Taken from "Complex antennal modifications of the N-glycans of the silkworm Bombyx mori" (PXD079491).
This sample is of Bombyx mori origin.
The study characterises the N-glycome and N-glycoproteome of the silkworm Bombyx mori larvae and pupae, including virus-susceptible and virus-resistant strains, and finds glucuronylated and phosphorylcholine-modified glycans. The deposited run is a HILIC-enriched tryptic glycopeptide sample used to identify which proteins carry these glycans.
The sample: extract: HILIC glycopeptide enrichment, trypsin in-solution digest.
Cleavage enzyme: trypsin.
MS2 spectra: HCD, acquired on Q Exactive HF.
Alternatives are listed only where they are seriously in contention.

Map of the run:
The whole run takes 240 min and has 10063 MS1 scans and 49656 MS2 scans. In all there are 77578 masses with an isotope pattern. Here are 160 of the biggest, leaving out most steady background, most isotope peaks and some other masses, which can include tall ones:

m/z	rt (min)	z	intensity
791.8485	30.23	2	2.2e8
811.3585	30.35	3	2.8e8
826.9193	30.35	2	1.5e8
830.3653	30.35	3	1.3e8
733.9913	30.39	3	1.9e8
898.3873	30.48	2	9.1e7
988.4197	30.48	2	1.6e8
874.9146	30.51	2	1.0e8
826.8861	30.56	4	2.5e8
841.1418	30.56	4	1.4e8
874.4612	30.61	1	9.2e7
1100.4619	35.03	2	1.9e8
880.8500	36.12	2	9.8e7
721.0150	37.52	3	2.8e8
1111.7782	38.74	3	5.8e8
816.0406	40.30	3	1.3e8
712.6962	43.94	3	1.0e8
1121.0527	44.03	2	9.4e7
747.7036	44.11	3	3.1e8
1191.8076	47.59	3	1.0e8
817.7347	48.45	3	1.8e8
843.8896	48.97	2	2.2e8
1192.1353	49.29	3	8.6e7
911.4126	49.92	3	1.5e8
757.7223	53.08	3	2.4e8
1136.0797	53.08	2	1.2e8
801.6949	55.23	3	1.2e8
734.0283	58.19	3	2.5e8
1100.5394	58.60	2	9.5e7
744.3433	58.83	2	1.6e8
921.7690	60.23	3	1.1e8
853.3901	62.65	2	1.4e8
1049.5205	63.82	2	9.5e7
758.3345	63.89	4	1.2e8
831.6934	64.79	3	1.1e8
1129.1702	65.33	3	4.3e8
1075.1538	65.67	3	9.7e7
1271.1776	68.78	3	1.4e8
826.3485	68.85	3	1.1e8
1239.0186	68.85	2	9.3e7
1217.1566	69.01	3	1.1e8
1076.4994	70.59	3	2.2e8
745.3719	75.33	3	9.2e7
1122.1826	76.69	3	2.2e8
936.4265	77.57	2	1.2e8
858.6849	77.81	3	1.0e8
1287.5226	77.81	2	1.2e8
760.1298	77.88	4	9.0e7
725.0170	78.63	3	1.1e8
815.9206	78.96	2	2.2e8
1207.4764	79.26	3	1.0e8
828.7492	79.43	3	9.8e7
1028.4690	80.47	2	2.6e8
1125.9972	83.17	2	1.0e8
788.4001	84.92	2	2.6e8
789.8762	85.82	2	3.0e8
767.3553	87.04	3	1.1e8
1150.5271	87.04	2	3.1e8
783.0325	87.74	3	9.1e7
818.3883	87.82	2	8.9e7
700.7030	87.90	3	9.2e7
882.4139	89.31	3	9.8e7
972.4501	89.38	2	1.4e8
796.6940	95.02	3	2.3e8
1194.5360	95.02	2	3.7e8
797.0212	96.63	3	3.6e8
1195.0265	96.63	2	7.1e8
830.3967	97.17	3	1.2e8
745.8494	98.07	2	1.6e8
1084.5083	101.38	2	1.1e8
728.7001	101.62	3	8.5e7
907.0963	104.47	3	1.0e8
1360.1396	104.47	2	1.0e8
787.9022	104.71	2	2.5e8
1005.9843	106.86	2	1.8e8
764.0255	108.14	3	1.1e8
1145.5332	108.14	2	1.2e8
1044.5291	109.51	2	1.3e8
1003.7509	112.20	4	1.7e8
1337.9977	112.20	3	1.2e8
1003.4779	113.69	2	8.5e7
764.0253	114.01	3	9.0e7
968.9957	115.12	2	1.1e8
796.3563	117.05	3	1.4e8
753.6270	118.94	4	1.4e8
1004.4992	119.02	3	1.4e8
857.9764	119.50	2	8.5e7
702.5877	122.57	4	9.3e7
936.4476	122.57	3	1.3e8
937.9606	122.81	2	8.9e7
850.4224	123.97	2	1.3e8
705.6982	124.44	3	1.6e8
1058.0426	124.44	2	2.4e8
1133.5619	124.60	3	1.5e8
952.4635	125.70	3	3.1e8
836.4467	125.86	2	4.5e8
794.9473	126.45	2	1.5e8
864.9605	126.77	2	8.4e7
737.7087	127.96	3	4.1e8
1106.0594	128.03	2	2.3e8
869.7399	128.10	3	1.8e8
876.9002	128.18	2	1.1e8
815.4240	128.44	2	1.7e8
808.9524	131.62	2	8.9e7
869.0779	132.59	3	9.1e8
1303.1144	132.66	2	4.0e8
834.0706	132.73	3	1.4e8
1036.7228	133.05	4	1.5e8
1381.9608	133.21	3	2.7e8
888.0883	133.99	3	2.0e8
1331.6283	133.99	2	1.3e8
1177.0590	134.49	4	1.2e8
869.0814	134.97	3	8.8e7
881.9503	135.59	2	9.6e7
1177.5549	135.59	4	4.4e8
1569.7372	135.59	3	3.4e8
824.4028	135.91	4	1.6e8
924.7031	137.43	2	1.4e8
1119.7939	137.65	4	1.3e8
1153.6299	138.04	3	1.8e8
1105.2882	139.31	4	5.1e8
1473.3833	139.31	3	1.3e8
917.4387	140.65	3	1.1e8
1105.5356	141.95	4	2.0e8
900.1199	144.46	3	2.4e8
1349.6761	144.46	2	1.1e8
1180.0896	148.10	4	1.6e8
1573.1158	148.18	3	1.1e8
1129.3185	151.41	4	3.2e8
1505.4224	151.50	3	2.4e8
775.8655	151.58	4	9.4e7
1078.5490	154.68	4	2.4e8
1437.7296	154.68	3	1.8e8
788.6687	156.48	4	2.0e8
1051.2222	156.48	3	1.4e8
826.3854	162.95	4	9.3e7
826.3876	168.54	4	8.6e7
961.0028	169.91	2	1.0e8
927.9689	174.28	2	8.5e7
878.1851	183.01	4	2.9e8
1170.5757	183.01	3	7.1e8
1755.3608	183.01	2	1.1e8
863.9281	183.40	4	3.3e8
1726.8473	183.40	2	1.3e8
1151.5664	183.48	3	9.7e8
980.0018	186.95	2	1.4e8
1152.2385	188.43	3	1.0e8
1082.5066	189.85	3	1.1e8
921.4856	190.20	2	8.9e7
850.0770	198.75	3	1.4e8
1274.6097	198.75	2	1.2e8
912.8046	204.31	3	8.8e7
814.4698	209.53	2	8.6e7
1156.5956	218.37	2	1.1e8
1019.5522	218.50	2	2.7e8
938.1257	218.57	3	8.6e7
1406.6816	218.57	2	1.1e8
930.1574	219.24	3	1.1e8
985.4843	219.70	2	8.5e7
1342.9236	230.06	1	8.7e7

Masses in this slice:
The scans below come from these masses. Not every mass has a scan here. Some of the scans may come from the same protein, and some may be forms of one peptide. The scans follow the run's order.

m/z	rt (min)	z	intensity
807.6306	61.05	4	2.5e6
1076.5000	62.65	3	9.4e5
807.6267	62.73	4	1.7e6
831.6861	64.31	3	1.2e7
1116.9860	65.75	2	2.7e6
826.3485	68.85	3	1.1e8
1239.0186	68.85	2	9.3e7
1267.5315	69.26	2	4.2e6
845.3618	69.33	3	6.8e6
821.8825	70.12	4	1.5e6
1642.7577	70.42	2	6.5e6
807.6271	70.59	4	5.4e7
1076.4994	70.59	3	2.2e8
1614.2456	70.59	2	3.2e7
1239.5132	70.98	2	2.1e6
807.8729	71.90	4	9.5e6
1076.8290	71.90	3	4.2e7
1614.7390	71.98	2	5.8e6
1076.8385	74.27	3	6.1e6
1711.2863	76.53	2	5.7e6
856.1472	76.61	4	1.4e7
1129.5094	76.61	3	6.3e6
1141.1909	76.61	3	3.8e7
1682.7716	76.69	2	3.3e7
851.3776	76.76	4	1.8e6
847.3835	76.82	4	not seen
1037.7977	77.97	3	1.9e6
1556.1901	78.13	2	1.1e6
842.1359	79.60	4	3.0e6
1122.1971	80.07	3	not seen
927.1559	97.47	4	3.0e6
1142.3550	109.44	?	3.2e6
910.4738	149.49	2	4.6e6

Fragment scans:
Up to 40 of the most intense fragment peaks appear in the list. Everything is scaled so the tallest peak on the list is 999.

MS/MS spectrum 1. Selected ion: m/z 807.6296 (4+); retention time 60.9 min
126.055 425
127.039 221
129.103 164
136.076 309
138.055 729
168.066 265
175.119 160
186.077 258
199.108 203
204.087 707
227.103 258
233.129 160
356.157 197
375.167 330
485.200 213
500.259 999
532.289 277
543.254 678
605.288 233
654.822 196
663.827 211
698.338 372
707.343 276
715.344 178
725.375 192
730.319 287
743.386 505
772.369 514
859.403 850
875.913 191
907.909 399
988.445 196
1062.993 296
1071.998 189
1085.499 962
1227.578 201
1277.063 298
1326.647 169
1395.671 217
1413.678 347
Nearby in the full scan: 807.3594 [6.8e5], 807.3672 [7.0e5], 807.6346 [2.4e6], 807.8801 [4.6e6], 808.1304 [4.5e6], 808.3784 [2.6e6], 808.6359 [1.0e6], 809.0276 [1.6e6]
Peptide call: RPPYTQPGSQDVSPGGGSPYNPESGSQPNNR - 90%
Protein: Hemolin (A0A8R2R6D9)
Labelled peaks:
ion	m/z
Imm-Y	136.076
y1	175.119
internal-PE-CO	199.108
internal-PE	227.103
internal-PGGGS	356.157
internal-PYN	375.167
internal-PGSQD	485.200
y4	500.259
y10²⁺	543.254
b11-H2O²⁺	605.288
b12-H2O²⁺	654.822
b12²⁺	663.827
b13-H2O²⁺	698.338
b13²⁺	707.343
y6	715.344
b6-H2O	725.375
b6	743.386
y7	772.369
y8	859.403
b18-H2O²⁺	875.913
y18²⁺	907.909
y9	988.445
b21-H2O²⁺	1062.993
b21²⁺	1071.998
y10	1085.499
b11	1227.578
b12	1326.647
b13-H2O	1395.671
b13	1413.678

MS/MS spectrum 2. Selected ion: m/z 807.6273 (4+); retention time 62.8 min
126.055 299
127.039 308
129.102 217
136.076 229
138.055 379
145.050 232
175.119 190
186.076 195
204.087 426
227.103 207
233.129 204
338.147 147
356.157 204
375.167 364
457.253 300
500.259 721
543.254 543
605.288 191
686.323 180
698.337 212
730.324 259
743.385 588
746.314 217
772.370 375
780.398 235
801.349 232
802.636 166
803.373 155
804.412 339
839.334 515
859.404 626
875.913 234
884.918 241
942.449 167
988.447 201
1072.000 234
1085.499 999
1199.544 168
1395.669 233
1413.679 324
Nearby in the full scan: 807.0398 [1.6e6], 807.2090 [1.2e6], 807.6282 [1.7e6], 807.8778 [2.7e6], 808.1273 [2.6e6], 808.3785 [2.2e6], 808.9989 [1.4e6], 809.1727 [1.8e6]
Same precursor as scan 1, but 2 min later. Recurring here: that scan's b21²⁺, y1, y4, y7, y8, y9, y10 and y10²⁺.
Peptide call: RPPYTQPGSQDVSPGGGSPYNPESGSQPNNR - 90%
Protein: Hemolin (A0A8R2R6D9)
Labelled peaks:
ion	m/z
Imm-Y	136.076
y1	175.119
internal-PE	227.103
internal-PGGGS	356.157
internal-PYN	375.167
y4	500.259
y10²⁺	543.254
b11-H2O²⁺	605.288
b13-H2O²⁺	698.337
b6	743.385
y7	772.370
prec-NH3⁴⁺	803.373
y8	859.404
b18-H2O²⁺	875.913
b18²⁺	884.918
y9	988.447
b21²⁺	1072.000
y10	1085.499
y11	1199.544
b13-H2O	1395.669
b13	1413.679

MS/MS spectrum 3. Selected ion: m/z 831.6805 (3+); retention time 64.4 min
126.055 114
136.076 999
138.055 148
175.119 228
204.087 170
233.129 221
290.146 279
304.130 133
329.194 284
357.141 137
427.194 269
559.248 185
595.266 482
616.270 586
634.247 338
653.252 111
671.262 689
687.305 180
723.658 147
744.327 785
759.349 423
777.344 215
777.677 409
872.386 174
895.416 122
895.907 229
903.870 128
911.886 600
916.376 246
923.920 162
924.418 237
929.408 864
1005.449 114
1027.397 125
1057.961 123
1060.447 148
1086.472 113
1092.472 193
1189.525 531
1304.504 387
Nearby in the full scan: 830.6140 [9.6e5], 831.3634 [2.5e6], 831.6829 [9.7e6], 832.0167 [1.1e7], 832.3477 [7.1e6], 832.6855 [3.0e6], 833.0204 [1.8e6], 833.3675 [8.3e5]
Peptide call: EDPSGGQP(ox)GGEYNPYGQGAGGPDDR - 70%
Protein: Hemolin (A0A8R2R6D9), if the peptide is right
Labelled peaks:
ion	m/z
Imm-Y	136.076
y1	175.119
y2	290.146
internal-DPSG	357.141
internal-PSGGQ	427.194
y5	559.248
y12²⁺	595.266
y6	616.270
internal-P(ox)GGEYN	634.247
b7-H2O	653.252
b7	671.262
y7	687.305
y8	744.327
y9	872.386
y18²⁺	911.886
y10	929.408
b11	1027.397
y11	1092.472
y12	1189.525
b13	1304.504

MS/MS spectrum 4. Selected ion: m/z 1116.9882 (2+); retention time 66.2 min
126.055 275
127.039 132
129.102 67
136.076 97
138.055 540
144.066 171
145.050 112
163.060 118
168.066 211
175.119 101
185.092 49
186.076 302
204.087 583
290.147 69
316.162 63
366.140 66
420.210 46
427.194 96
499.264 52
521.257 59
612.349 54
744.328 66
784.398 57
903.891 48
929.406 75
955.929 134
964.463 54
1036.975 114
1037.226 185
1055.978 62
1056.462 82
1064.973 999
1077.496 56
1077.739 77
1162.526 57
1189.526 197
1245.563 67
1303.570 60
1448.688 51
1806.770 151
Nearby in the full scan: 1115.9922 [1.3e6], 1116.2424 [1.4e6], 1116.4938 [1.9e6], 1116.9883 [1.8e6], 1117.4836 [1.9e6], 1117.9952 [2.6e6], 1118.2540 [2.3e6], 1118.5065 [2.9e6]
Peptide call: PSGGQPGGEYNPYGQGAGGPDDR - 90%
Protein: Hemolin (A0A8R2R6D9)
Labelled peaks:
ion	m/z
Imm-Y	136.076
y1	175.119
b2	185.092
y2	290.147
b5	427.194
y8	744.328
y18²⁺	903.891
y10	929.406
y12	1189.526
y13	1303.570
y18	1806.770

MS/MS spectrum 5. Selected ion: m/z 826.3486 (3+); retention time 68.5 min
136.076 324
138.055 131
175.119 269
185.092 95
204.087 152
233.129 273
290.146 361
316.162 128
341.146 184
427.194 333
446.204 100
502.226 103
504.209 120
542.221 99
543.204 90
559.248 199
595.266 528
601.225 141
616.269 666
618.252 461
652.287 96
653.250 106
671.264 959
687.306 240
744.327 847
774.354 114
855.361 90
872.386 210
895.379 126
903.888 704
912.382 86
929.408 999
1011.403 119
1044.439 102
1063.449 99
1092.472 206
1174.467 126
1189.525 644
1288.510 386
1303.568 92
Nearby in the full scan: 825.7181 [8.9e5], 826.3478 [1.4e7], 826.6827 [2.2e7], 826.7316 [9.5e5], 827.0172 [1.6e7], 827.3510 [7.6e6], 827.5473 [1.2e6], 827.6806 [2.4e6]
Compared with scan 4, the neutral mass is about 244.06 Da heavier. Recurring here: that scan's y1, y2, y8, y10, y12, y13 and y18²⁺. Moved by the same mass: scan 4's b5 to 671.264 (b7 here).
Peptide call: EDPSGGQPGGEYNPYGQGAGGPDDR - 99%
Protein: Hemolin (A0A8R2R6D9)
Labelled peaks:
ion	m/z
Imm-Y	136.076
y1	175.119
internal-PS	185.092
y2	290.146
internal-PGGE	341.146
internal-PSGGQ	427.194
internal-PYGQ	446.204
y4	502.226
internal-EYNP	504.209
y5-NH3	542.221
b6	543.204
y5	559.248
y12²⁺	595.266
y6	616.269
internal-PGGEYN	618.252
y13²⁺	652.287
b7-H2O	653.250
b7	671.264
y7	687.306
y8	744.327
y17²⁺	855.361
y9	872.386
y18-NH3²⁺	895.379
y18²⁺	903.888
y10-NH3	912.382
y10	929.408
b11	1011.403
y11	1092.472
b12	1174.467
y12	1189.525
b13	1288.510
y13	1303.568

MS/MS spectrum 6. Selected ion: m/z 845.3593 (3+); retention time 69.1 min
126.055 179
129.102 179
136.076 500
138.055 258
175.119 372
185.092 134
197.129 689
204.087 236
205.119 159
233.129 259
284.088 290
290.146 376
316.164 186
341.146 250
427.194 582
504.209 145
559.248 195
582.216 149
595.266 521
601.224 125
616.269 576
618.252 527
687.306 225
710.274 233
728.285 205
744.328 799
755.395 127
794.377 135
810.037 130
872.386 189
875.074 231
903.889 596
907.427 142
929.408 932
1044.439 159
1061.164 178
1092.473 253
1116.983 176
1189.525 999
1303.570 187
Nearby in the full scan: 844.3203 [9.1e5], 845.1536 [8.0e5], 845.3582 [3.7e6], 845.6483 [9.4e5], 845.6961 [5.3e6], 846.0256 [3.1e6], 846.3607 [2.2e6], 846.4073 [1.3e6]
Peptide call: (cam)-EDPSGGQPGGEYNPYGQGAGGPDDR - 45%; ED(cam)PSGGQPGGEYNPYGQGAGGPDDR - 15%; E(cam)DPSGGQPGGEYNPYGQGAGGPDDR - 10%
Protein: Hemolin (A0A8R2R6D9), if the peptide is right
Labelled peaks (top candidate):
ion	m/z
Imm-Y	136.076
y1	175.119
internal-PS	185.092
b2-H2O	284.088
y2	290.146
internal-PGGE	341.146
internal-PSGGQ	427.194
internal-EYNP	504.209
y5	559.248
b6-H2O	582.216
y12²⁺	595.266
y6	616.269
internal-PGGEYN	618.252
y7	687.306
b7-H2O	710.274
b7	728.285
y8	744.328
y9	872.386
y18²⁺	903.889
y10	929.408
y11	1092.473
y23²⁺	1116.983
y12	1189.525
y13	1303.570

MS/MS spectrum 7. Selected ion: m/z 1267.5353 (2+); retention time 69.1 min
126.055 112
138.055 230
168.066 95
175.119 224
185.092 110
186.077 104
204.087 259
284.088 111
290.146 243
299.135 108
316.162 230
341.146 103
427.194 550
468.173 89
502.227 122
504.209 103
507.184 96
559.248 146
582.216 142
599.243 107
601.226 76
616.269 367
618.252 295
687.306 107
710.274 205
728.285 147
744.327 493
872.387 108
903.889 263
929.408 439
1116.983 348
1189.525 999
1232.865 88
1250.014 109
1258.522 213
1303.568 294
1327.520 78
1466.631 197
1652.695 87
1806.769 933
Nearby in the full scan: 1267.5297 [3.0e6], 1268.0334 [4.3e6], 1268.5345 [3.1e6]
Peptide call: (cam)-EDPSGGQPGGEYNPYGQGAGGPDDR - 45%; ED(cam)PSGGQPGGEYNPYGQGAGGPDDR - 15%; E(cam)DPSGGQPGGEYNPYGQGAGGPDDR - 10%
Protein: Hemolin (A0A8R2R6D9), if the peptide is right
Labelled peaks (top candidate):
ion	m/z
y1	175.119
internal-PS	185.092
b2-H2O	284.088
y2	290.146
internal-PSGG	299.135
internal-PGGE	341.146
internal-PSGGQ	427.194
b4-H2O	468.173
y4	502.227
internal-EYNP	504.209
y5	559.248
b6-H2O	582.216
y6-NH3	599.243
y6	616.269
internal-PGGEYN	618.252
y7	687.306
b7-H2O	710.274
b7	728.285
y8	744.327
y9	872.387
y18²⁺	903.889
y10	929.408
y23²⁺	1116.983
y12	1189.525
prec-H2O²⁺	1258.522
y13	1303.568
b13-H2O	1327.520
y14	1466.631
y16	1652.695
y18	1806.769

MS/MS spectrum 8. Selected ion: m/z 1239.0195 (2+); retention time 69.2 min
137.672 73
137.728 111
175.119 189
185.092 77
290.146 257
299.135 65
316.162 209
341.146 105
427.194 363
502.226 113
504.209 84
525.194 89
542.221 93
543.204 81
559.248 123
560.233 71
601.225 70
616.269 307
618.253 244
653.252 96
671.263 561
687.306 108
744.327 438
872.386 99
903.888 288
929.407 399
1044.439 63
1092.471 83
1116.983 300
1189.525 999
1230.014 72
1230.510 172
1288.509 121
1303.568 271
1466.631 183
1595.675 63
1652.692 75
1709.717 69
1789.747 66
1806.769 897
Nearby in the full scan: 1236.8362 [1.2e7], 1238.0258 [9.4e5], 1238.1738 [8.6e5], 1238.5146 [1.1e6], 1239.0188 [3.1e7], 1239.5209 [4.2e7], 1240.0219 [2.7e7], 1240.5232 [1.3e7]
Same neutral mass as scan 5, at another charge. Shared peaks include that scan's y7, y8, y9, y10, y11, y12, y13 and y18²⁺.
Peptide call: EDPSGGQPGGEYNPYGQGAGGPDDR - 99%
Protein: Hemolin (A0A8R2R6D9)
Labelled peaks:
ion	m/z
y1	175.119
internal-PS	185.092
y2	290.146
internal-PSGG	299.135
internal-PGGE	341.146
internal-PSGGQ	427.194
y4	502.226
internal-EYNP	504.209
b6-H2O	525.194
y5-NH3	542.221
b6	543.204
y5	559.248
y6	616.269
internal-PGGEYN	618.253
b7-H2O	653.252
b7	671.263
y7	687.306
y8	744.327
y9	872.386
y18²⁺	903.888
y10	929.407
y11	1092.471
y23²⁺	1116.983
y12	1189.525
prec-H2O²⁺	1230.014
prec-NH3²⁺	1230.510
b13	1288.509
y13	1303.568
y14	1466.631
y15	1595.675
y16	1652.692
y17	1709.717
y18-NH3	1789.747
y18	1806.769

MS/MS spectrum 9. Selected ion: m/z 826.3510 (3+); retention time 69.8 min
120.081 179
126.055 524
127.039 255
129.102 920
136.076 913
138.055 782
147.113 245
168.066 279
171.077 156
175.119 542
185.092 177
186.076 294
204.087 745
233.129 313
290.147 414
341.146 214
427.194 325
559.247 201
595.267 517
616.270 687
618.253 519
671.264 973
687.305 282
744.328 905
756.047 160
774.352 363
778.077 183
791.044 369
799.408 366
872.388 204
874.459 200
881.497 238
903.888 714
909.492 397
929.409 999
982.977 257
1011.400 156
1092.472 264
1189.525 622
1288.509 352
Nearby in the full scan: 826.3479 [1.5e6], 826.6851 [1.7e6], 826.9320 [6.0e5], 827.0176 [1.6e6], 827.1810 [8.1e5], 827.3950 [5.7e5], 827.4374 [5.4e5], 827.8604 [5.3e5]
The same neutral mass as scan 8, at another charge. Shared peaks include that scan's y6, y7, y8, y9, y10, y11, y12 and y18²⁺.
Peptide call: EDPSGGQPGGEYNPYGQGAGGPDDR - 99%
Protein: Hemolin (A0A8R2R6D9)
Labelled peaks:
ion	m/z
Imm-Y	136.076
y1	175.119
internal-PS	185.092
y2	290.147
internal-PGGE	341.146
internal-PSGGQ	427.194
y5	559.247
y12²⁺	595.267
y6	616.270
internal-PGGEYN	618.253
b7	671.264
y7	687.305
y8	744.328
y9	872.388
y18²⁺	903.888
y10	929.409
b11	1011.400
y11	1092.472
y12	1189.525
b13	1288.509

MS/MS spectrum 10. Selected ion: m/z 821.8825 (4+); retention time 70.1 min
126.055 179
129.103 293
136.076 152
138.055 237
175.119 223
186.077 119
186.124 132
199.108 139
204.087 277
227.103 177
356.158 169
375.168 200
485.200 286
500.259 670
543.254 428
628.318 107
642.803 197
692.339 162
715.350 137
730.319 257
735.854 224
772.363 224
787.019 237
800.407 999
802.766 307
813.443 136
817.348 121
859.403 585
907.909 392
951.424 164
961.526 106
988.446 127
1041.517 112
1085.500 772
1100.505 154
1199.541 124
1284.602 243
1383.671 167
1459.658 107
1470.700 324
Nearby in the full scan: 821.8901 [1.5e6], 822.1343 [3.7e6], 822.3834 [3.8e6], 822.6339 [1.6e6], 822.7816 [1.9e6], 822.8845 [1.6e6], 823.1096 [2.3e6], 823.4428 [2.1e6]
Peptide call: (cam)-RPPYTQPGSQDVSPGGGSPYNPESGSQPNNR - 35%
Protein: Hemolin (A0A8R2R6D9), if the peptide is right
Labelled peaks:
ion	m/z
Imm-Y	136.076
y1	175.119
internal-PE-CO	199.108
internal-PE	227.103
internal-PGGGS	356.158
internal-PYN	375.168
internal-PGSQD	485.200
y4	500.259
y10²⁺	543.254
y5	628.318
b11²⁺	642.803
b12²⁺	692.339
y6	715.350
b13²⁺	735.854
b6	800.407
y8	859.403
y18²⁺	907.909
y19²⁺	951.424
y9	988.446
b9	1041.517
y10	1085.500
b21²⁺	1100.505
y11	1199.541
b11	1284.602
b12	1383.671
y13	1459.658
b13	1470.700

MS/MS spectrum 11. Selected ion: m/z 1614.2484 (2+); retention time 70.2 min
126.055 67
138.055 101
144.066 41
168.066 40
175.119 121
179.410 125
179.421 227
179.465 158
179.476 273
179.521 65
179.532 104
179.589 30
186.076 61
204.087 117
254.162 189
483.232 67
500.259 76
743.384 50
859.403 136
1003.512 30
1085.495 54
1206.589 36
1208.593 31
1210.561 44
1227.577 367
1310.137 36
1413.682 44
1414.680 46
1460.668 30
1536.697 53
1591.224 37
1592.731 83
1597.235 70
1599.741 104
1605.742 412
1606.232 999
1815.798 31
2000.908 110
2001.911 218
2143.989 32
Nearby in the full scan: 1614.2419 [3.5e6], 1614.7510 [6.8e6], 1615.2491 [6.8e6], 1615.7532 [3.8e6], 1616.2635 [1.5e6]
The same neutral mass as scan 2, in a different charge state, but 7 min later. The peaks in common include scan 2's b6, b13, y1, y4, y8 and y10.
Peptide call: RPPYTQPGSQDVSPGGGSPYNPESGSQPNNR - 90%
Protein: Hemolin (A0A8R2R6D9)
Labelled peaks:
ion	m/z
y1	175.119
b2	254.162
y4-NH3	483.232
y4	500.259
b6	743.384
y8	859.403
y10	1085.495
b11-NH3	1210.561
b11	1227.577
b13	1413.682
b13 13C	1414.680
prec-NH3²⁺	1605.742
prec-NH3²⁺ 13C	1606.232
y20	2000.908
y20 13C	2001.911

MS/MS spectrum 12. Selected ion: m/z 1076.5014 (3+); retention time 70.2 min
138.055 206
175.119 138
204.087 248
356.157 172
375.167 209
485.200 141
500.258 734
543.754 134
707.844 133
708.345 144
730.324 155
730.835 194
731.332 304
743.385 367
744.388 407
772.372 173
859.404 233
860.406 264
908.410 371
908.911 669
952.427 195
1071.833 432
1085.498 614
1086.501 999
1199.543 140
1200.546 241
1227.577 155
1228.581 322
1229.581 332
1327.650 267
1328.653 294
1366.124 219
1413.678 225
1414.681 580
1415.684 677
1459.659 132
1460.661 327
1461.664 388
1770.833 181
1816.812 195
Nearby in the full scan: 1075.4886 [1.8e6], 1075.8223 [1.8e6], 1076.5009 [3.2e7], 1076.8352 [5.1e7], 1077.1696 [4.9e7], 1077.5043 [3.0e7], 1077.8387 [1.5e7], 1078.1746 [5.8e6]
The same neutral mass as scan 11, in a different charge state and at about the same time. The peaks in common include scan 11's b6, b11, b13, y1, y4, y8 and y10.
Peptide call: RPPYTQPGSQDVSPGGGSPYNPESGSQPNNR - 90%
Protein: Hemolin (A0A8R2R6D9)
Labelled peaks:
ion	m/z
y1	175.119
internal-PGGGS	356.157
internal-PYN	375.167
internal-PGSQD	485.200
y4	500.258
b6	743.385
y7	772.372
y8	859.404
y10	1085.498
y11	1199.543
b11	1227.577
b13	1413.678
y13	1459.659
b29-NH3²⁺	1461.664

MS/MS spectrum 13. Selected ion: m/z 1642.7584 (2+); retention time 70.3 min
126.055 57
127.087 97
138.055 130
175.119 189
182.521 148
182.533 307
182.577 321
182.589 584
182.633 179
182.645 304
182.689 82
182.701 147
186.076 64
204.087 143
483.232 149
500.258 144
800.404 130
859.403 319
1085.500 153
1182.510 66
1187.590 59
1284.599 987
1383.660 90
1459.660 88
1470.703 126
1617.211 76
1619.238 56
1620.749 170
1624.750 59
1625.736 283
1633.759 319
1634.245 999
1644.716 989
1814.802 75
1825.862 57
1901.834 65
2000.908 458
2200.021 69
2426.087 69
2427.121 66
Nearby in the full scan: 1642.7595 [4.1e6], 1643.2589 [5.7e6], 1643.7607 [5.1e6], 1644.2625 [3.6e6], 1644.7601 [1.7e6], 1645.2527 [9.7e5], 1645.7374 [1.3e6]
Peptide call: (cam)-RPPYTQPGSQDVSPGGGSPYNPESGSQPNNR - 30%
Protein: Hemolin (A0A8R2R6D9), if the peptide is right
Labelled peaks:
ion	m/z
y1	175.119
y4-NH3	483.232
y4	500.258
b6	800.404
y8	859.403
y10	1085.500
y11-NH3	1182.510
b11	1284.599
b12	1383.660
y13	1459.660
b13	1470.703
b15	1624.750
prec-H2O²⁺	1633.759
prec-NH3²⁺	1634.245
y18	1814.802
b18	1825.862
y19	1901.834
y20	2000.908
b21	2200.021
b23	2426.087

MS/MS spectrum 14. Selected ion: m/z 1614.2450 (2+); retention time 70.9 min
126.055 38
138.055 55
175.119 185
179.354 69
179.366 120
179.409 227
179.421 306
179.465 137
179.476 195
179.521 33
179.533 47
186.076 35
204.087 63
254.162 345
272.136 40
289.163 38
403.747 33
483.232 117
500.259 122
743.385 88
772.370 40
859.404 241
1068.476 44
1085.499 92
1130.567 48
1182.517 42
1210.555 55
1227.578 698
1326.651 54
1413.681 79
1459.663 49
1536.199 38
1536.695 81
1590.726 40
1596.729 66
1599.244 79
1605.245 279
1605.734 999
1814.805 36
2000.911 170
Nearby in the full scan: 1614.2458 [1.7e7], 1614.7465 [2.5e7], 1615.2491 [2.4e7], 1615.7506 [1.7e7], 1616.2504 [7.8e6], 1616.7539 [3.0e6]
Same neutral mass as scan 2, at another charge, but 8 min later. Recurring here: that scan's b6, b13, y1, y4, y7, y8 and y10.
Peptide call: RPPYTQPGSQDVSPGGGSPYNPESGSQPNNR - 90%
Protein: Hemolin (A0A8R2R6D9)
Labelled peaks:
ion	m/z
y1	175.119
b2	254.162
y2-NH3	272.136
y2	289.163
y4-NH3	483.232
y4	500.259
b6	743.385
y7	772.370
y8	859.404
y10-NH3	1068.476
y10	1085.499
y11-NH3	1182.517
b11-NH3	1210.555
b11	1227.578
b12	1326.651
b13	1413.681
y13	1459.663
y30²⁺	1536.199
y30²⁺ 13C	1536.695
prec-H2O²⁺	1605.245
prec-NH3²⁺	1605.734
y18	1814.805
y20	2000.911

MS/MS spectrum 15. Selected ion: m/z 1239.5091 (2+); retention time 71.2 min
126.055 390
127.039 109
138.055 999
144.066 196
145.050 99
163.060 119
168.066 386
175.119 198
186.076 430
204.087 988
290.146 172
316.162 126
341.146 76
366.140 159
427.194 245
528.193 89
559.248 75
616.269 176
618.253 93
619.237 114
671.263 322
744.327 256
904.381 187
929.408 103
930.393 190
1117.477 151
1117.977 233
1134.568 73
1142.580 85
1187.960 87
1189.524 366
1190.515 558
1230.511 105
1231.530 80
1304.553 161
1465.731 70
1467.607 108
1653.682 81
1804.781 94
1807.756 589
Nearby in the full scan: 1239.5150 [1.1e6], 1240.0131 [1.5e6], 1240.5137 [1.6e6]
Compared with scan 9, the neutral mass is about 0.97 Da heavier. Recurring here: that scan's b7, y1, y2, y5, y6, y8, y10 and y12. Moved by the same mass, divided by the ion's charge: that scan's y18²⁺ to 904.381.
Peptide call: EDPSGGQPGGEYN(deam)PYGQGAGGPDDR - 65%; EDPSGGQPGGEYNPYGQ(deam)GAGGPDDR - 30%
Protein: Hemolin (A0A8R2R6D9)
Labelled peaks (top candidate):
ion	m/z
y1	175.119
y2	290.146
internal-PGGE	341.146
internal-PSGGQ	427.194
y5	559.248
y6	616.269
internal-PGGEYN(deam)	619.237
b7	671.263
y8	744.327
y18²⁺	904.381
y10	929.408
y23²⁺	1117.477
y23²⁺ 13C	1117.977
y12	1189.524
prec-H2O²⁺	1230.511
y13	1304.553
y14	1467.607
y16	1653.682
y18	1807.756

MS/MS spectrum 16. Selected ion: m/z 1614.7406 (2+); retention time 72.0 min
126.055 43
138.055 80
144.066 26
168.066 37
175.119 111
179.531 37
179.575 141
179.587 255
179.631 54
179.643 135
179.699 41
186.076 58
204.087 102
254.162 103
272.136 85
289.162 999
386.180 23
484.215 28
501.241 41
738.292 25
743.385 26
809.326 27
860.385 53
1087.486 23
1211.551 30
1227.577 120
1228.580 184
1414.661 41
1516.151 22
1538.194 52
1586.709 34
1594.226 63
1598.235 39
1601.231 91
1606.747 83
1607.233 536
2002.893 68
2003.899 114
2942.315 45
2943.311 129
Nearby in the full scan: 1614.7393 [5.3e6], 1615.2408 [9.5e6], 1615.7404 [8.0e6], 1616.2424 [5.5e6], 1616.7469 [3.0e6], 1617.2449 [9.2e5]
Relative to scan 1, the neutral mass is about 0.98 Da heavier. Recurring here: scan 1's b6, b11 and y1. Shifted by that mass: scan 1's y4 to 501.241, y8 to 860.385.
Peptide call: RPPYTQPGSQDVSPGGGSPYNPESGSQPN(deam)NR - 90%
Protein: Hemolin (A0A8R2R6D9)
Labelled peaks:
ion	m/z
y1	175.119
b2	254.162
y2-NH3	272.136
y2	289.162
y3-H2O	386.180
y4-NH3	484.215
y4	501.241
b6	743.385
y8	860.385
b11	1227.577

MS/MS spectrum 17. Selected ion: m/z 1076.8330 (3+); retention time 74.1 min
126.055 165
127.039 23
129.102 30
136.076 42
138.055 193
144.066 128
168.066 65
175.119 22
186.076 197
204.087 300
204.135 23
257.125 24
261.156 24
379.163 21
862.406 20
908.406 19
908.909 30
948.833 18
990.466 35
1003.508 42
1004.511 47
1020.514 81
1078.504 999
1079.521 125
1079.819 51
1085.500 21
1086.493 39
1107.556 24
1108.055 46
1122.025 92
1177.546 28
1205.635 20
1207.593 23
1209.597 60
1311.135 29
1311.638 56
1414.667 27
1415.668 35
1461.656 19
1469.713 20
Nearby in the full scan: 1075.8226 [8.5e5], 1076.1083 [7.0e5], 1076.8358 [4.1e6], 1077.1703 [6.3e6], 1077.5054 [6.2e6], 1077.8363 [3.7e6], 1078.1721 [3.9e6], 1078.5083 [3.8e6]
Peptide call: WGGGGGGSRWGGGGGGGGGGGGGGGGGGGGGGGVGVGGGGRGSR picked at isotope +1 - 40%; RPPYTQ(deam)PGSQDVSPGGGSPYNPESGSQPNNR - 5%; RPPYTQPGSQ(deam)DVSPGGGSPYNPESGSQPNNR - 5%
Labelled peaks (top candidate):
ion	m/z
y1	175.119
y32²⁺	1078.504
y19	1414.667
y19 13C	1415.668

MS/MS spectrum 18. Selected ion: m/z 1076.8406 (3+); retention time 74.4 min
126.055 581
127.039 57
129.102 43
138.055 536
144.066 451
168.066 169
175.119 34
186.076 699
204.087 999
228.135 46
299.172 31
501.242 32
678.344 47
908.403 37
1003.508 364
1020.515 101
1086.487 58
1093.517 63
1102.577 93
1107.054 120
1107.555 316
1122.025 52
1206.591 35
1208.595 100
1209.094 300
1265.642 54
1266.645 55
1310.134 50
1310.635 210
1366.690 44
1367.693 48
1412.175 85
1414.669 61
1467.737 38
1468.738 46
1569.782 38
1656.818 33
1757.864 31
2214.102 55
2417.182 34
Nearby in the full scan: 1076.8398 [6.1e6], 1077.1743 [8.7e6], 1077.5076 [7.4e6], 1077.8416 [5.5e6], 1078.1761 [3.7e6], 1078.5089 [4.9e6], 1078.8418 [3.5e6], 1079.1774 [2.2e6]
Peptide call: RPPYTQPGSQDVSPGGGSPYNPESGSQPNN(deam)R - 20%; RPPYTQPGSQDVSPGGGSPYNPESGSQPN(deam)NR - 5%
Protein: Hemolin (A0A8R2R6D9), if the peptide is right
Labelled peaks (top candidate):
ion	m/z
y1	175.119
y4	501.242
y18²⁺	908.403
y10	1086.487

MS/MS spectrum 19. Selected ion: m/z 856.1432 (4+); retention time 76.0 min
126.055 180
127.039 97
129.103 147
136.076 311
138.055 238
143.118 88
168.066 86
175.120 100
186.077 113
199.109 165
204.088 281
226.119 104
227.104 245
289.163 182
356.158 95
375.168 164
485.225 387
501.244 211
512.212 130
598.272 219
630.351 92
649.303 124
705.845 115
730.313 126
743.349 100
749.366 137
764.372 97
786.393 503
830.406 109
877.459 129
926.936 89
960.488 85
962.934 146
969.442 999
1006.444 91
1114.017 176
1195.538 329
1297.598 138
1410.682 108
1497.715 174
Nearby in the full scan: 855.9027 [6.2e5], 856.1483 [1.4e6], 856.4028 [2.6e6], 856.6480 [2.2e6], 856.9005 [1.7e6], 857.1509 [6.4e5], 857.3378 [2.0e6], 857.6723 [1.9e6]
Peptide call: no confident match

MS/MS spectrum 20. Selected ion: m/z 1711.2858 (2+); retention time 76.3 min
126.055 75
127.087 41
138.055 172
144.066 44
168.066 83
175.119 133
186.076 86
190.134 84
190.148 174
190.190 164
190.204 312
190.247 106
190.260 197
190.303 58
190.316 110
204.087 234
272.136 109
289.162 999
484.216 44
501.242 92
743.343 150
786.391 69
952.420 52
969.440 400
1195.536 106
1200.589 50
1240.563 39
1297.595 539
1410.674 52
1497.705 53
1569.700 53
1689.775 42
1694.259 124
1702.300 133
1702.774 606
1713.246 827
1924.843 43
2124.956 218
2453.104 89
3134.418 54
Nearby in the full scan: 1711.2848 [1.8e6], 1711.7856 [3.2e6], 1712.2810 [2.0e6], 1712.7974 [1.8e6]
Peptide call: (cam)-RPPYSQPGNQDISPGGGSPYNPEPENQPDNR - 35%
Protein: Hemolin (A0A8R2R6D9), if the peptide is right
Labelled peaks:
ion	m/z
y1	175.119
y2-NH3	272.136
y2	289.162
y4-NH3	484.216
y4	501.242
y6	743.343
b6	786.391
y8-NH3	952.420
y8	969.440
y10	1195.536
b11	1297.595
b12	1410.674
b13	1497.705
y13	1569.700
prec-NH3²⁺	1702.774
y18	1924.843
y20	2124.956
b23	2453.104

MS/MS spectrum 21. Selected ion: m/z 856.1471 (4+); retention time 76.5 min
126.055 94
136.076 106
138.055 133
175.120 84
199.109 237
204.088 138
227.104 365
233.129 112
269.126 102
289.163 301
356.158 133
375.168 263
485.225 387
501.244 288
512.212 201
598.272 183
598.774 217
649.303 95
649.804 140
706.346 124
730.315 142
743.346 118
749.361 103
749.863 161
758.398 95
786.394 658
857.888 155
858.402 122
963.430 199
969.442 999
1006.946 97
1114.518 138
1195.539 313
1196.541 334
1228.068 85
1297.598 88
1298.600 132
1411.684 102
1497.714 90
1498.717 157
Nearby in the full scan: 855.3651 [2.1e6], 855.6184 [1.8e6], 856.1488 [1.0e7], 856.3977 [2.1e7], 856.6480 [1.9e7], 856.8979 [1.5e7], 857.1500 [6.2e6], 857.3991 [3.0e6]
Peptide call: (cam)-RPPYSQPGNQDISPGGGSPYNPEPENQPDNR - 30%
Protein: Hemolin (A0A8R2R6D9), if the peptide is right
Labelled peaks:
ion	m/z
Imm-Y	136.076
y1	175.120
internal-PE-CO	199.109
internal-PE	227.104
internal-PGN	269.126
y2	289.163
internal-PGGGS	356.158
internal-PYN	375.168
y8²⁺	485.225
y4	501.244
internal-PGNQD	512.212
y10²⁺	598.272
y10²⁺ 13C	598.774
b11²⁺	649.303
b11²⁺ 13C	649.804
y6	743.346
b13²⁺	749.361
b13²⁺ 13C	749.863
a6	758.398
b6	786.394
y8	969.442
y10	1195.539
y10 13C	1196.541
b11	1297.598
b11 13C	1298.600
b13	1497.714
b13 13C	1498.717

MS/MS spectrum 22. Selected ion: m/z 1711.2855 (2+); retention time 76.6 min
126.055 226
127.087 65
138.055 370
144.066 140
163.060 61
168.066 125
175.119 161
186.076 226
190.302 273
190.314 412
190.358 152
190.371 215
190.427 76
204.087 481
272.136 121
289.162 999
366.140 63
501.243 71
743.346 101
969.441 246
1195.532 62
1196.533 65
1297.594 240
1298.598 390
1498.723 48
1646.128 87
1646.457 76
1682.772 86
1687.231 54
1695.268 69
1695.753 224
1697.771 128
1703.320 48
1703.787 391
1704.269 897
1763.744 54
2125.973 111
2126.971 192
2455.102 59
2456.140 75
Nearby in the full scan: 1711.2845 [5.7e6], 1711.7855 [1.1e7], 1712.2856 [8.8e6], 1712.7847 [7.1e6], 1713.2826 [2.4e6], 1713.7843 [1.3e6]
Peptide call: (cam)-RPPYSQPGNQDISPGGGSPYNPEPENQPDNR - 25%
Protein: Hemolin (A0A8R2R6D9), if the peptide is right
Labelled peaks:
ion	m/z
y1	175.119
y2-NH3	272.136
y2	289.162
y4	501.243
y6	743.346
y8	969.441
y10	1195.532
y10 13C	1196.533
b11	1297.594
y15-H2O	1695.753

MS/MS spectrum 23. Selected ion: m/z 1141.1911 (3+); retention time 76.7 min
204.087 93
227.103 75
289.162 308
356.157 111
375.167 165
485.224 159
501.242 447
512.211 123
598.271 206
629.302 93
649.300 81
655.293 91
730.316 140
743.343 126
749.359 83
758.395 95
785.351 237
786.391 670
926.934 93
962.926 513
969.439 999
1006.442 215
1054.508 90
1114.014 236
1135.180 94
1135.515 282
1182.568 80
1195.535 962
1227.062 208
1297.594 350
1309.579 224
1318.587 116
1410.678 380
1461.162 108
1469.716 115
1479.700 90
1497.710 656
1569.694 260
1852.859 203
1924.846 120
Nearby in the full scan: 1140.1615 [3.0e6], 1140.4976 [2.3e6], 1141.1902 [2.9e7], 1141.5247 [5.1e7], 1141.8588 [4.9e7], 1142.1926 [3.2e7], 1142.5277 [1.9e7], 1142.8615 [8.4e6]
Peptide call: none found

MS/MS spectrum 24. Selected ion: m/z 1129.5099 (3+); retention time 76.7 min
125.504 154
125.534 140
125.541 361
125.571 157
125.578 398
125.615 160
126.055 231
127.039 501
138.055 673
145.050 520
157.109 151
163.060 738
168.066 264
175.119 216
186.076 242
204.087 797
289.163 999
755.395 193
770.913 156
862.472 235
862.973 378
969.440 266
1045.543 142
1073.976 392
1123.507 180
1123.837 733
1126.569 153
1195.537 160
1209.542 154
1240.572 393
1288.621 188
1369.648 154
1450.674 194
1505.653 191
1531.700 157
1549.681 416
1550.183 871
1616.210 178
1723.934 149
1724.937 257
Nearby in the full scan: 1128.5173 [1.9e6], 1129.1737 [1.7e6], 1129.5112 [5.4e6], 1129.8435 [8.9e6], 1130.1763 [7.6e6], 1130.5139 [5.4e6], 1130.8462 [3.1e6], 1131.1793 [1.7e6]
Peptide call: RPPYSQPGNQDISPGGGSPYNPEPENQPDNR and a sodium ion in place of a proton (+21.982 Da), position not fixed by the fragments - 40%
Protein: Hemolin (A0A8R2R6D9), if the peptide is right
Labelled peaks:
ion	m/z
y1-H2O	157.109
y1	175.119
y2	289.163
y8	969.440
y20²⁺	1073.976
prec-H2O³⁺	1123.507
prec-NH3³⁺	1123.837
b23²⁺	1209.542
b11	1240.572
b29²⁺	1549.681
b29²⁺ 13C	1550.183

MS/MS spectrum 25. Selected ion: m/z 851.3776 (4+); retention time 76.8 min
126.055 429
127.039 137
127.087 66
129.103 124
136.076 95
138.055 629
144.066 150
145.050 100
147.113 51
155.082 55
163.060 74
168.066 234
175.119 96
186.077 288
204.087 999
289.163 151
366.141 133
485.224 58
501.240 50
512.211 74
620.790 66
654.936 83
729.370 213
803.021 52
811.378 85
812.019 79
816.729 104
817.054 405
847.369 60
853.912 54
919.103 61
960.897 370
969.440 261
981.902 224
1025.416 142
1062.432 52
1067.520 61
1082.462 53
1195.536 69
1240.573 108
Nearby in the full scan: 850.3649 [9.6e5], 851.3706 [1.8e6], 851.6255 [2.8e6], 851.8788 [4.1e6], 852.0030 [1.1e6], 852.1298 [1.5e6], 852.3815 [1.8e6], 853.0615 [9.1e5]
Peptide call: RPPYSQPGNQDISPGGGSPYNPEPENQPDNR with a calcium ion in place of two protons (+37.947 Da) (unlocalised) - 40%
Protein: Hemolin (A0A8R2R6D9), if the peptide is right
Labelled peaks:
ion	m/z
Imm-Y	136.076
y1	175.119
y2	289.163
y8²⁺	485.224
y4	501.240
internal-PGNQD	512.211
b11²⁺	620.790
b6	729.370
y8	969.440
y18²⁺	981.902
y19²⁺	1025.416
b11	1240.573

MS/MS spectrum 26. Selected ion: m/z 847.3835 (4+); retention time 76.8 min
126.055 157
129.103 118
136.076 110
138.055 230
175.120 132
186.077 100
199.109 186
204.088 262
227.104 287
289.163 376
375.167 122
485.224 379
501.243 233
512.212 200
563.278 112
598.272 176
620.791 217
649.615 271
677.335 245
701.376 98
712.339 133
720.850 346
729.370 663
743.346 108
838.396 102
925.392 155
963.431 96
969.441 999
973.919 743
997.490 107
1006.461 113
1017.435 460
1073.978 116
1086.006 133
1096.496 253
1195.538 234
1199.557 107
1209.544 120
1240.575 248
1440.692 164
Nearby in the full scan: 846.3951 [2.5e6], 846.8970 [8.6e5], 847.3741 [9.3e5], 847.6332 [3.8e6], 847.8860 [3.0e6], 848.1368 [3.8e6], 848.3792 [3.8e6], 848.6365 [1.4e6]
Peptide call: no reliable match

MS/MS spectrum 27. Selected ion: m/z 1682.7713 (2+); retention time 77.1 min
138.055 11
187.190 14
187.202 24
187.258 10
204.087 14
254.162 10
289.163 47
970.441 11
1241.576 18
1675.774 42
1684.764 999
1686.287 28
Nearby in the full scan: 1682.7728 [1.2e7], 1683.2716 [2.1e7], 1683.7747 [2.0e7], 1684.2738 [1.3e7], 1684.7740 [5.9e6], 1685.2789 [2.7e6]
Peptide call: RPPYSQPGNQDISPGGGSPYNPEPENQPDNR - 60%
Protein: Hemolin (A0A8R2R6D9), if the peptide is right
Labelled peaks:
ion	m/z
b2	254.162
y2	289.163

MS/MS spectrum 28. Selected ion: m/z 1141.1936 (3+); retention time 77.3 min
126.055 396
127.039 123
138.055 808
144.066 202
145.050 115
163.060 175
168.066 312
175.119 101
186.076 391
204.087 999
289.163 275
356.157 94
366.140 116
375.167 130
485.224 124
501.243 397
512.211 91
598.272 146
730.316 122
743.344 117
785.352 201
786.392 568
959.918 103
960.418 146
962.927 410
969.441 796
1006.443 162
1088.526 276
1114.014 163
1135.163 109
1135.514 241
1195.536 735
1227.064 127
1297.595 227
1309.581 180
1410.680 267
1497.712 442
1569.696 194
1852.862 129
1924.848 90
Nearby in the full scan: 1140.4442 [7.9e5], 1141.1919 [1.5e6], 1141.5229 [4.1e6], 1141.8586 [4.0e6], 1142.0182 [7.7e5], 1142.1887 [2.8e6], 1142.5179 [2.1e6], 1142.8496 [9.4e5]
Peptide call: unidentified

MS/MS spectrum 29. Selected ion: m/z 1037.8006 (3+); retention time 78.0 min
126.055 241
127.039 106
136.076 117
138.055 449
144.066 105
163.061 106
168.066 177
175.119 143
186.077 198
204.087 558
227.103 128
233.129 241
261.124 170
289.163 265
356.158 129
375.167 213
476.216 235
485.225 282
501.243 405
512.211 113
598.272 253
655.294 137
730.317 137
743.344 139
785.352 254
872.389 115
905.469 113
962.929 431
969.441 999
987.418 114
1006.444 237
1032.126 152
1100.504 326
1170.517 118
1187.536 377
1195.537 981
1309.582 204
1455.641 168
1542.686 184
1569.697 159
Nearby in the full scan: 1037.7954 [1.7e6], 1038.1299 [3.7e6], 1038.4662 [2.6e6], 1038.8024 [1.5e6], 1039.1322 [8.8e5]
Peptide call: PYSQPGNQDISPGGGSPYNPEPENQPDNR - 99%
Protein: Hemolin (A0A8R2R6D9)
Labelled peaks:
ion	m/z
Imm-Y	136.076
y1	175.119
internal-PE	227.103
a2	233.129
b2	261.124
y2	289.163
internal-PGGGS	356.158
internal-PYN	375.167
b4	476.216
y8²⁺	485.225
y4	501.243
internal-PGNQD	512.211
y10²⁺	598.272
y11²⁺	655.294
y6	743.344
y13²⁺	785.352
b8	872.389
y18²⁺	962.929
y8	969.441
b9	987.418
y19²⁺	1006.444
prec-NH3³⁺	1032.126
b10	1100.504
b11-NH3	1170.517
b11	1187.536
y10	1195.537
y11	1309.582
b16	1542.686
y13	1569.697

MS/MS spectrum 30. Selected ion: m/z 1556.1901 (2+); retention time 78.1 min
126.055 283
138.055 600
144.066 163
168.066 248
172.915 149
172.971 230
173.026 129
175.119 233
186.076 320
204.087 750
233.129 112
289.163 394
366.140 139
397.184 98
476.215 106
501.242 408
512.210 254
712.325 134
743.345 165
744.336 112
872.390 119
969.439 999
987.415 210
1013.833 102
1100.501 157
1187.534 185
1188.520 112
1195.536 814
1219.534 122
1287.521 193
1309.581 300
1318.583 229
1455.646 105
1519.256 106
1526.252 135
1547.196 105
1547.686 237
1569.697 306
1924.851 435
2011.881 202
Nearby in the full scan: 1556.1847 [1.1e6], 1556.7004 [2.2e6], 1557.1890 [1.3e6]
The same neutral mass as scan 29, in a different charge state and at about the same time. Shared peaks include that scan's y1, y2, y4, y6, y8, y10, y11 and y13.
Peptide call: PYSQPGNQDISPGGGSPYNPEPENQPDNR - 99%
Protein: Hemolin (A0A8R2R6D9)
Labelled peaks:
ion	m/z
y1	175.119
a2	233.129
y2	289.163
internal-QPGN	397.184
b4	476.215
y4	501.242
internal-PGNQD	512.210
y6	743.345
b7	744.336
b8	872.390
y8	969.439
b9	987.415
b10	1100.501
b11	1187.534
y10	1195.536
y11	1309.581
y25²⁺	1318.583
b15	1455.646
prec-H2O²⁺	1547.196
prec-NH3²⁺	1547.686
y13	1569.697
y18	1924.851
y19	2011.881

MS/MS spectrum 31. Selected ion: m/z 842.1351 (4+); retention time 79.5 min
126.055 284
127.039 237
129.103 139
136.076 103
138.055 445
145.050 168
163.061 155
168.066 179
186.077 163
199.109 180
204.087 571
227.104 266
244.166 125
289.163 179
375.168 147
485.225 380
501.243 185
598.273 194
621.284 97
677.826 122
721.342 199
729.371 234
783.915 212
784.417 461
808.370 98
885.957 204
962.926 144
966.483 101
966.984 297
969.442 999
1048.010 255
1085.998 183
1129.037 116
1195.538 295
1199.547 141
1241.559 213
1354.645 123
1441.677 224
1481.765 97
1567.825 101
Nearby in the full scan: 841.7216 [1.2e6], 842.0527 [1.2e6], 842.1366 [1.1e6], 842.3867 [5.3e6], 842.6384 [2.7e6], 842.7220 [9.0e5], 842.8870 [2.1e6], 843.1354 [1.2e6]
Compared with scan 29, this peptide measures about 254.13 Da heavier. The peaks in common include that scan's y2, y4, y8, y8²⁺, y10, y10²⁺ and y18²⁺. Moved by the same mass: scan 29's b9 to 1241.559 (b11 here), b10 to 1354.645 (b12 here), b11 to 1441.677 (b13 here).
Peptide call: RPPYSQPGN(deam)QDISPGGGSPYNPEPENQPDNR - 60%; RPPYSQPGNQ(deam)DISPGGGSPYNPEPENQPDNR - 25%
Protein: Hemolin (A0A8R2R6D9)
Labelled peaks (top candidate):
ion	m/z
Imm-Y	136.076
internal-PE-CO	199.109
internal-PE	227.104
y2	289.163
internal-PYN	375.168
y8²⁺	485.225
y4	501.243
y10²⁺	598.273
b11²⁺	621.284
b12²⁺	677.826
b13²⁺	721.342
b6	729.371
y18²⁺	962.926
y8	969.442
b21²⁺	1085.998
y10	1195.538
b11	1241.559
b12	1354.645
b13	1441.677

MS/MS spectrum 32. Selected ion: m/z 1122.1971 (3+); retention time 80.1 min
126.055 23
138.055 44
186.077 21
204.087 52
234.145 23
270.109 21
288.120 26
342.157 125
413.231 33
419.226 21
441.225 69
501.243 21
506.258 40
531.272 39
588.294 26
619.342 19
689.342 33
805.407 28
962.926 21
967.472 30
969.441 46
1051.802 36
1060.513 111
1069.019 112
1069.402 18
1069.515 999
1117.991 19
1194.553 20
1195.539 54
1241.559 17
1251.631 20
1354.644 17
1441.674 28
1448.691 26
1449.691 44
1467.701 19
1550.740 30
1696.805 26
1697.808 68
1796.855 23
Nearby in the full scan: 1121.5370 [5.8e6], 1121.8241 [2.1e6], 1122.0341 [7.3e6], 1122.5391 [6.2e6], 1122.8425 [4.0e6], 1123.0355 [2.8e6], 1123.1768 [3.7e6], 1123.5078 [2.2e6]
Against scan 29, the neutral mass is about 253.19 Da heavier. The peaks in common include scan 29's y4, y8, y10 and y18²⁺.
Peptide call: RPPYSQPGNQDISPGGGSPYNPEPENQPDNR - 60%
Protein: Hemolin (A0A8R2R6D9), if the peptide is right
Labelled peaks:
ion	m/z
y4	501.243
y18²⁺	962.926
y8	969.441
y10	1195.539
y23²⁺	1241.559

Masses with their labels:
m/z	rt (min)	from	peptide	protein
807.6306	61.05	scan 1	RPPYTQPGSQDVSPGGGSPYNPESGSQPNNR	Hemolin (A0A8R2R6D9)
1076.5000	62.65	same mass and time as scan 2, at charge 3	RPPYTQPGSQDVSPGGGSPYNPESGSQPNNR	Hemolin (A0A8R2R6D9)
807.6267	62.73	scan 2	RPPYTQPGSQDVSPGGGSPYNPESGSQPNNR	Hemolin (A0A8R2R6D9)
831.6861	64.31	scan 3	EDPSGGQP(ox)GGEYNPYGQGAGGPDDR (uncertain)	Hemolin (A0A8R2R6D9), if the peptide is right
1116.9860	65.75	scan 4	PSGGQPGGEYNPYGQGAGGPDDR	Hemolin (A0A8R2R6D9)
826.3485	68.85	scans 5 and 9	EDPSGGQPGGEYNPYGQGAGGPDDR	Hemolin (A0A8R2R6D9)
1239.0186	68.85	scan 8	EDPSGGQPGGEYNPYGQGAGGPDDR	Hemolin (A0A8R2R6D9)
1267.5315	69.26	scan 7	(cam)-EDPSGGQPGGEYNPYGQGAGGPDDR (only a guess)	Hemolin (A0A8R2R6D9), if the peptide is right
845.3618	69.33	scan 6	(cam)-EDPSGGQPGGEYNPYGQGAGGPDDR (only a guess)	Hemolin (A0A8R2R6D9), if the peptide is right
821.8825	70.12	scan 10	(cam)-RPPYTQPGSQDVSPGGGSPYNPESGSQPNNR (only a guess)	Hemolin (A0A8R2R6D9), if the peptide is right
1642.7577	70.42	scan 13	(cam)-RPPYTQPGSQDVSPGGGSPYNPESGSQPNNR (only a guess)	Hemolin (A0A8R2R6D9), if the peptide is right
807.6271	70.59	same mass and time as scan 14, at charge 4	RPPYTQPGSQDVSPGGGSPYNPESGSQPNNR	Hemolin (A0A8R2R6D9)
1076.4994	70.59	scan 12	RPPYTQPGSQDVSPGGGSPYNPESGSQPNNR	Hemolin (A0A8R2R6D9)
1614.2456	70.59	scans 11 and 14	RPPYTQPGSQDVSPGGGSPYNPESGSQPNNR	Hemolin (A0A8R2R6D9)
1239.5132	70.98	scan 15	EDPSGGQPGGEYN(deam)PYGQGAGGPDDR (site uncertain)	Hemolin (A0A8R2R6D9)
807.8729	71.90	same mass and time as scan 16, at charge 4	RPPYTQPGSQDVSPGGGSPYNPESGSQPN(deam)NR	Hemolin (A0A8R2R6D9)
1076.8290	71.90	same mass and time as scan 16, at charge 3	RPPYTQPGSQDVSPGGGSPYNPESGSQPN(deam)NR	Hemolin (A0A8R2R6D9)
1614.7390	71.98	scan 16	RPPYTQPGSQDVSPGGGSPYNPESGSQPN(deam)NR	Hemolin (A0A8R2R6D9)
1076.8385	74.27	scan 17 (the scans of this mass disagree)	WGGGGGGSRWGGGGGGGGGGGGGGGGGGGGGGGVGVGGGGRGSR picked at isotope +1 (only a guess)	-
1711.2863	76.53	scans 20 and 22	(cam)-RPPYSQPGNQDISPGGGSPYNPEPENQPDNR (only a guess)	Hemolin (A0A8R2R6D9), if the peptide is right
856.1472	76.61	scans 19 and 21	(cam)-RPPYSQPGNQDISPGGGSPYNPEPENQPDNR (only a guess)	Hemolin (A0A8R2R6D9), if the peptide is right
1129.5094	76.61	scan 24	RPPYSQPGNQDISPGGGSPYNPEPENQPDNR with a sodium ion in place of a proton (+21.982 Da) (unlocalised) (only a guess)	Hemolin (A0A8R2R6D9), if the peptide is right
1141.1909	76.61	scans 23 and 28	unlabelled	-
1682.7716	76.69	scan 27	RPPYSQPGNQDISPGGGSPYNPEPENQPDNR (uncertain)	Hemolin (A0A8R2R6D9), if the peptide is right
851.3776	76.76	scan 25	RPPYSQPGNQDISPGGGSPYNPEPENQPDNR with a calcium ion in place of two protons (+37.947 Da); the site is not settled (only a guess)	Hemolin (A0A8R2R6D9), if the peptide is right
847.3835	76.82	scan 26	unlabelled	-
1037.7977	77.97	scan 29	PYSQPGNQDISPGGGSPYNPEPENQPDNR	Hemolin (A0A8R2R6D9)
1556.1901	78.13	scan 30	PYSQPGNQDISPGGGSPYNPEPENQPDNR	Hemolin (A0A8R2R6D9)
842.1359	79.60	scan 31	RPPYSQPGN(deam)QDISPGGGSPYNPEPENQPDNR (site uncertain)	Hemolin (A0A8R2R6D9)
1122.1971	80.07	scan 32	RPPYSQPGNQDISPGGGSPYNPEPENQPDNR (uncertain)	Hemolin (A0A8R2R6D9), if the peptide is right
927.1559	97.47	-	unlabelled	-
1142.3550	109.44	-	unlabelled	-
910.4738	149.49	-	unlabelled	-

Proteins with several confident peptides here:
- Scans 1, 2, 4, 5, 8, 9, 11, 12, 14, 15, 16, 29, 30 and 31: 5 peptides of Hemolin (A0A8R2R6D9). These scans cover residues 856-942 of its 4079 residues. Scans 3, 6, 7, 10, 13, 18, 20, 21, 22, 24, 25, 27 and 32 may belong here too.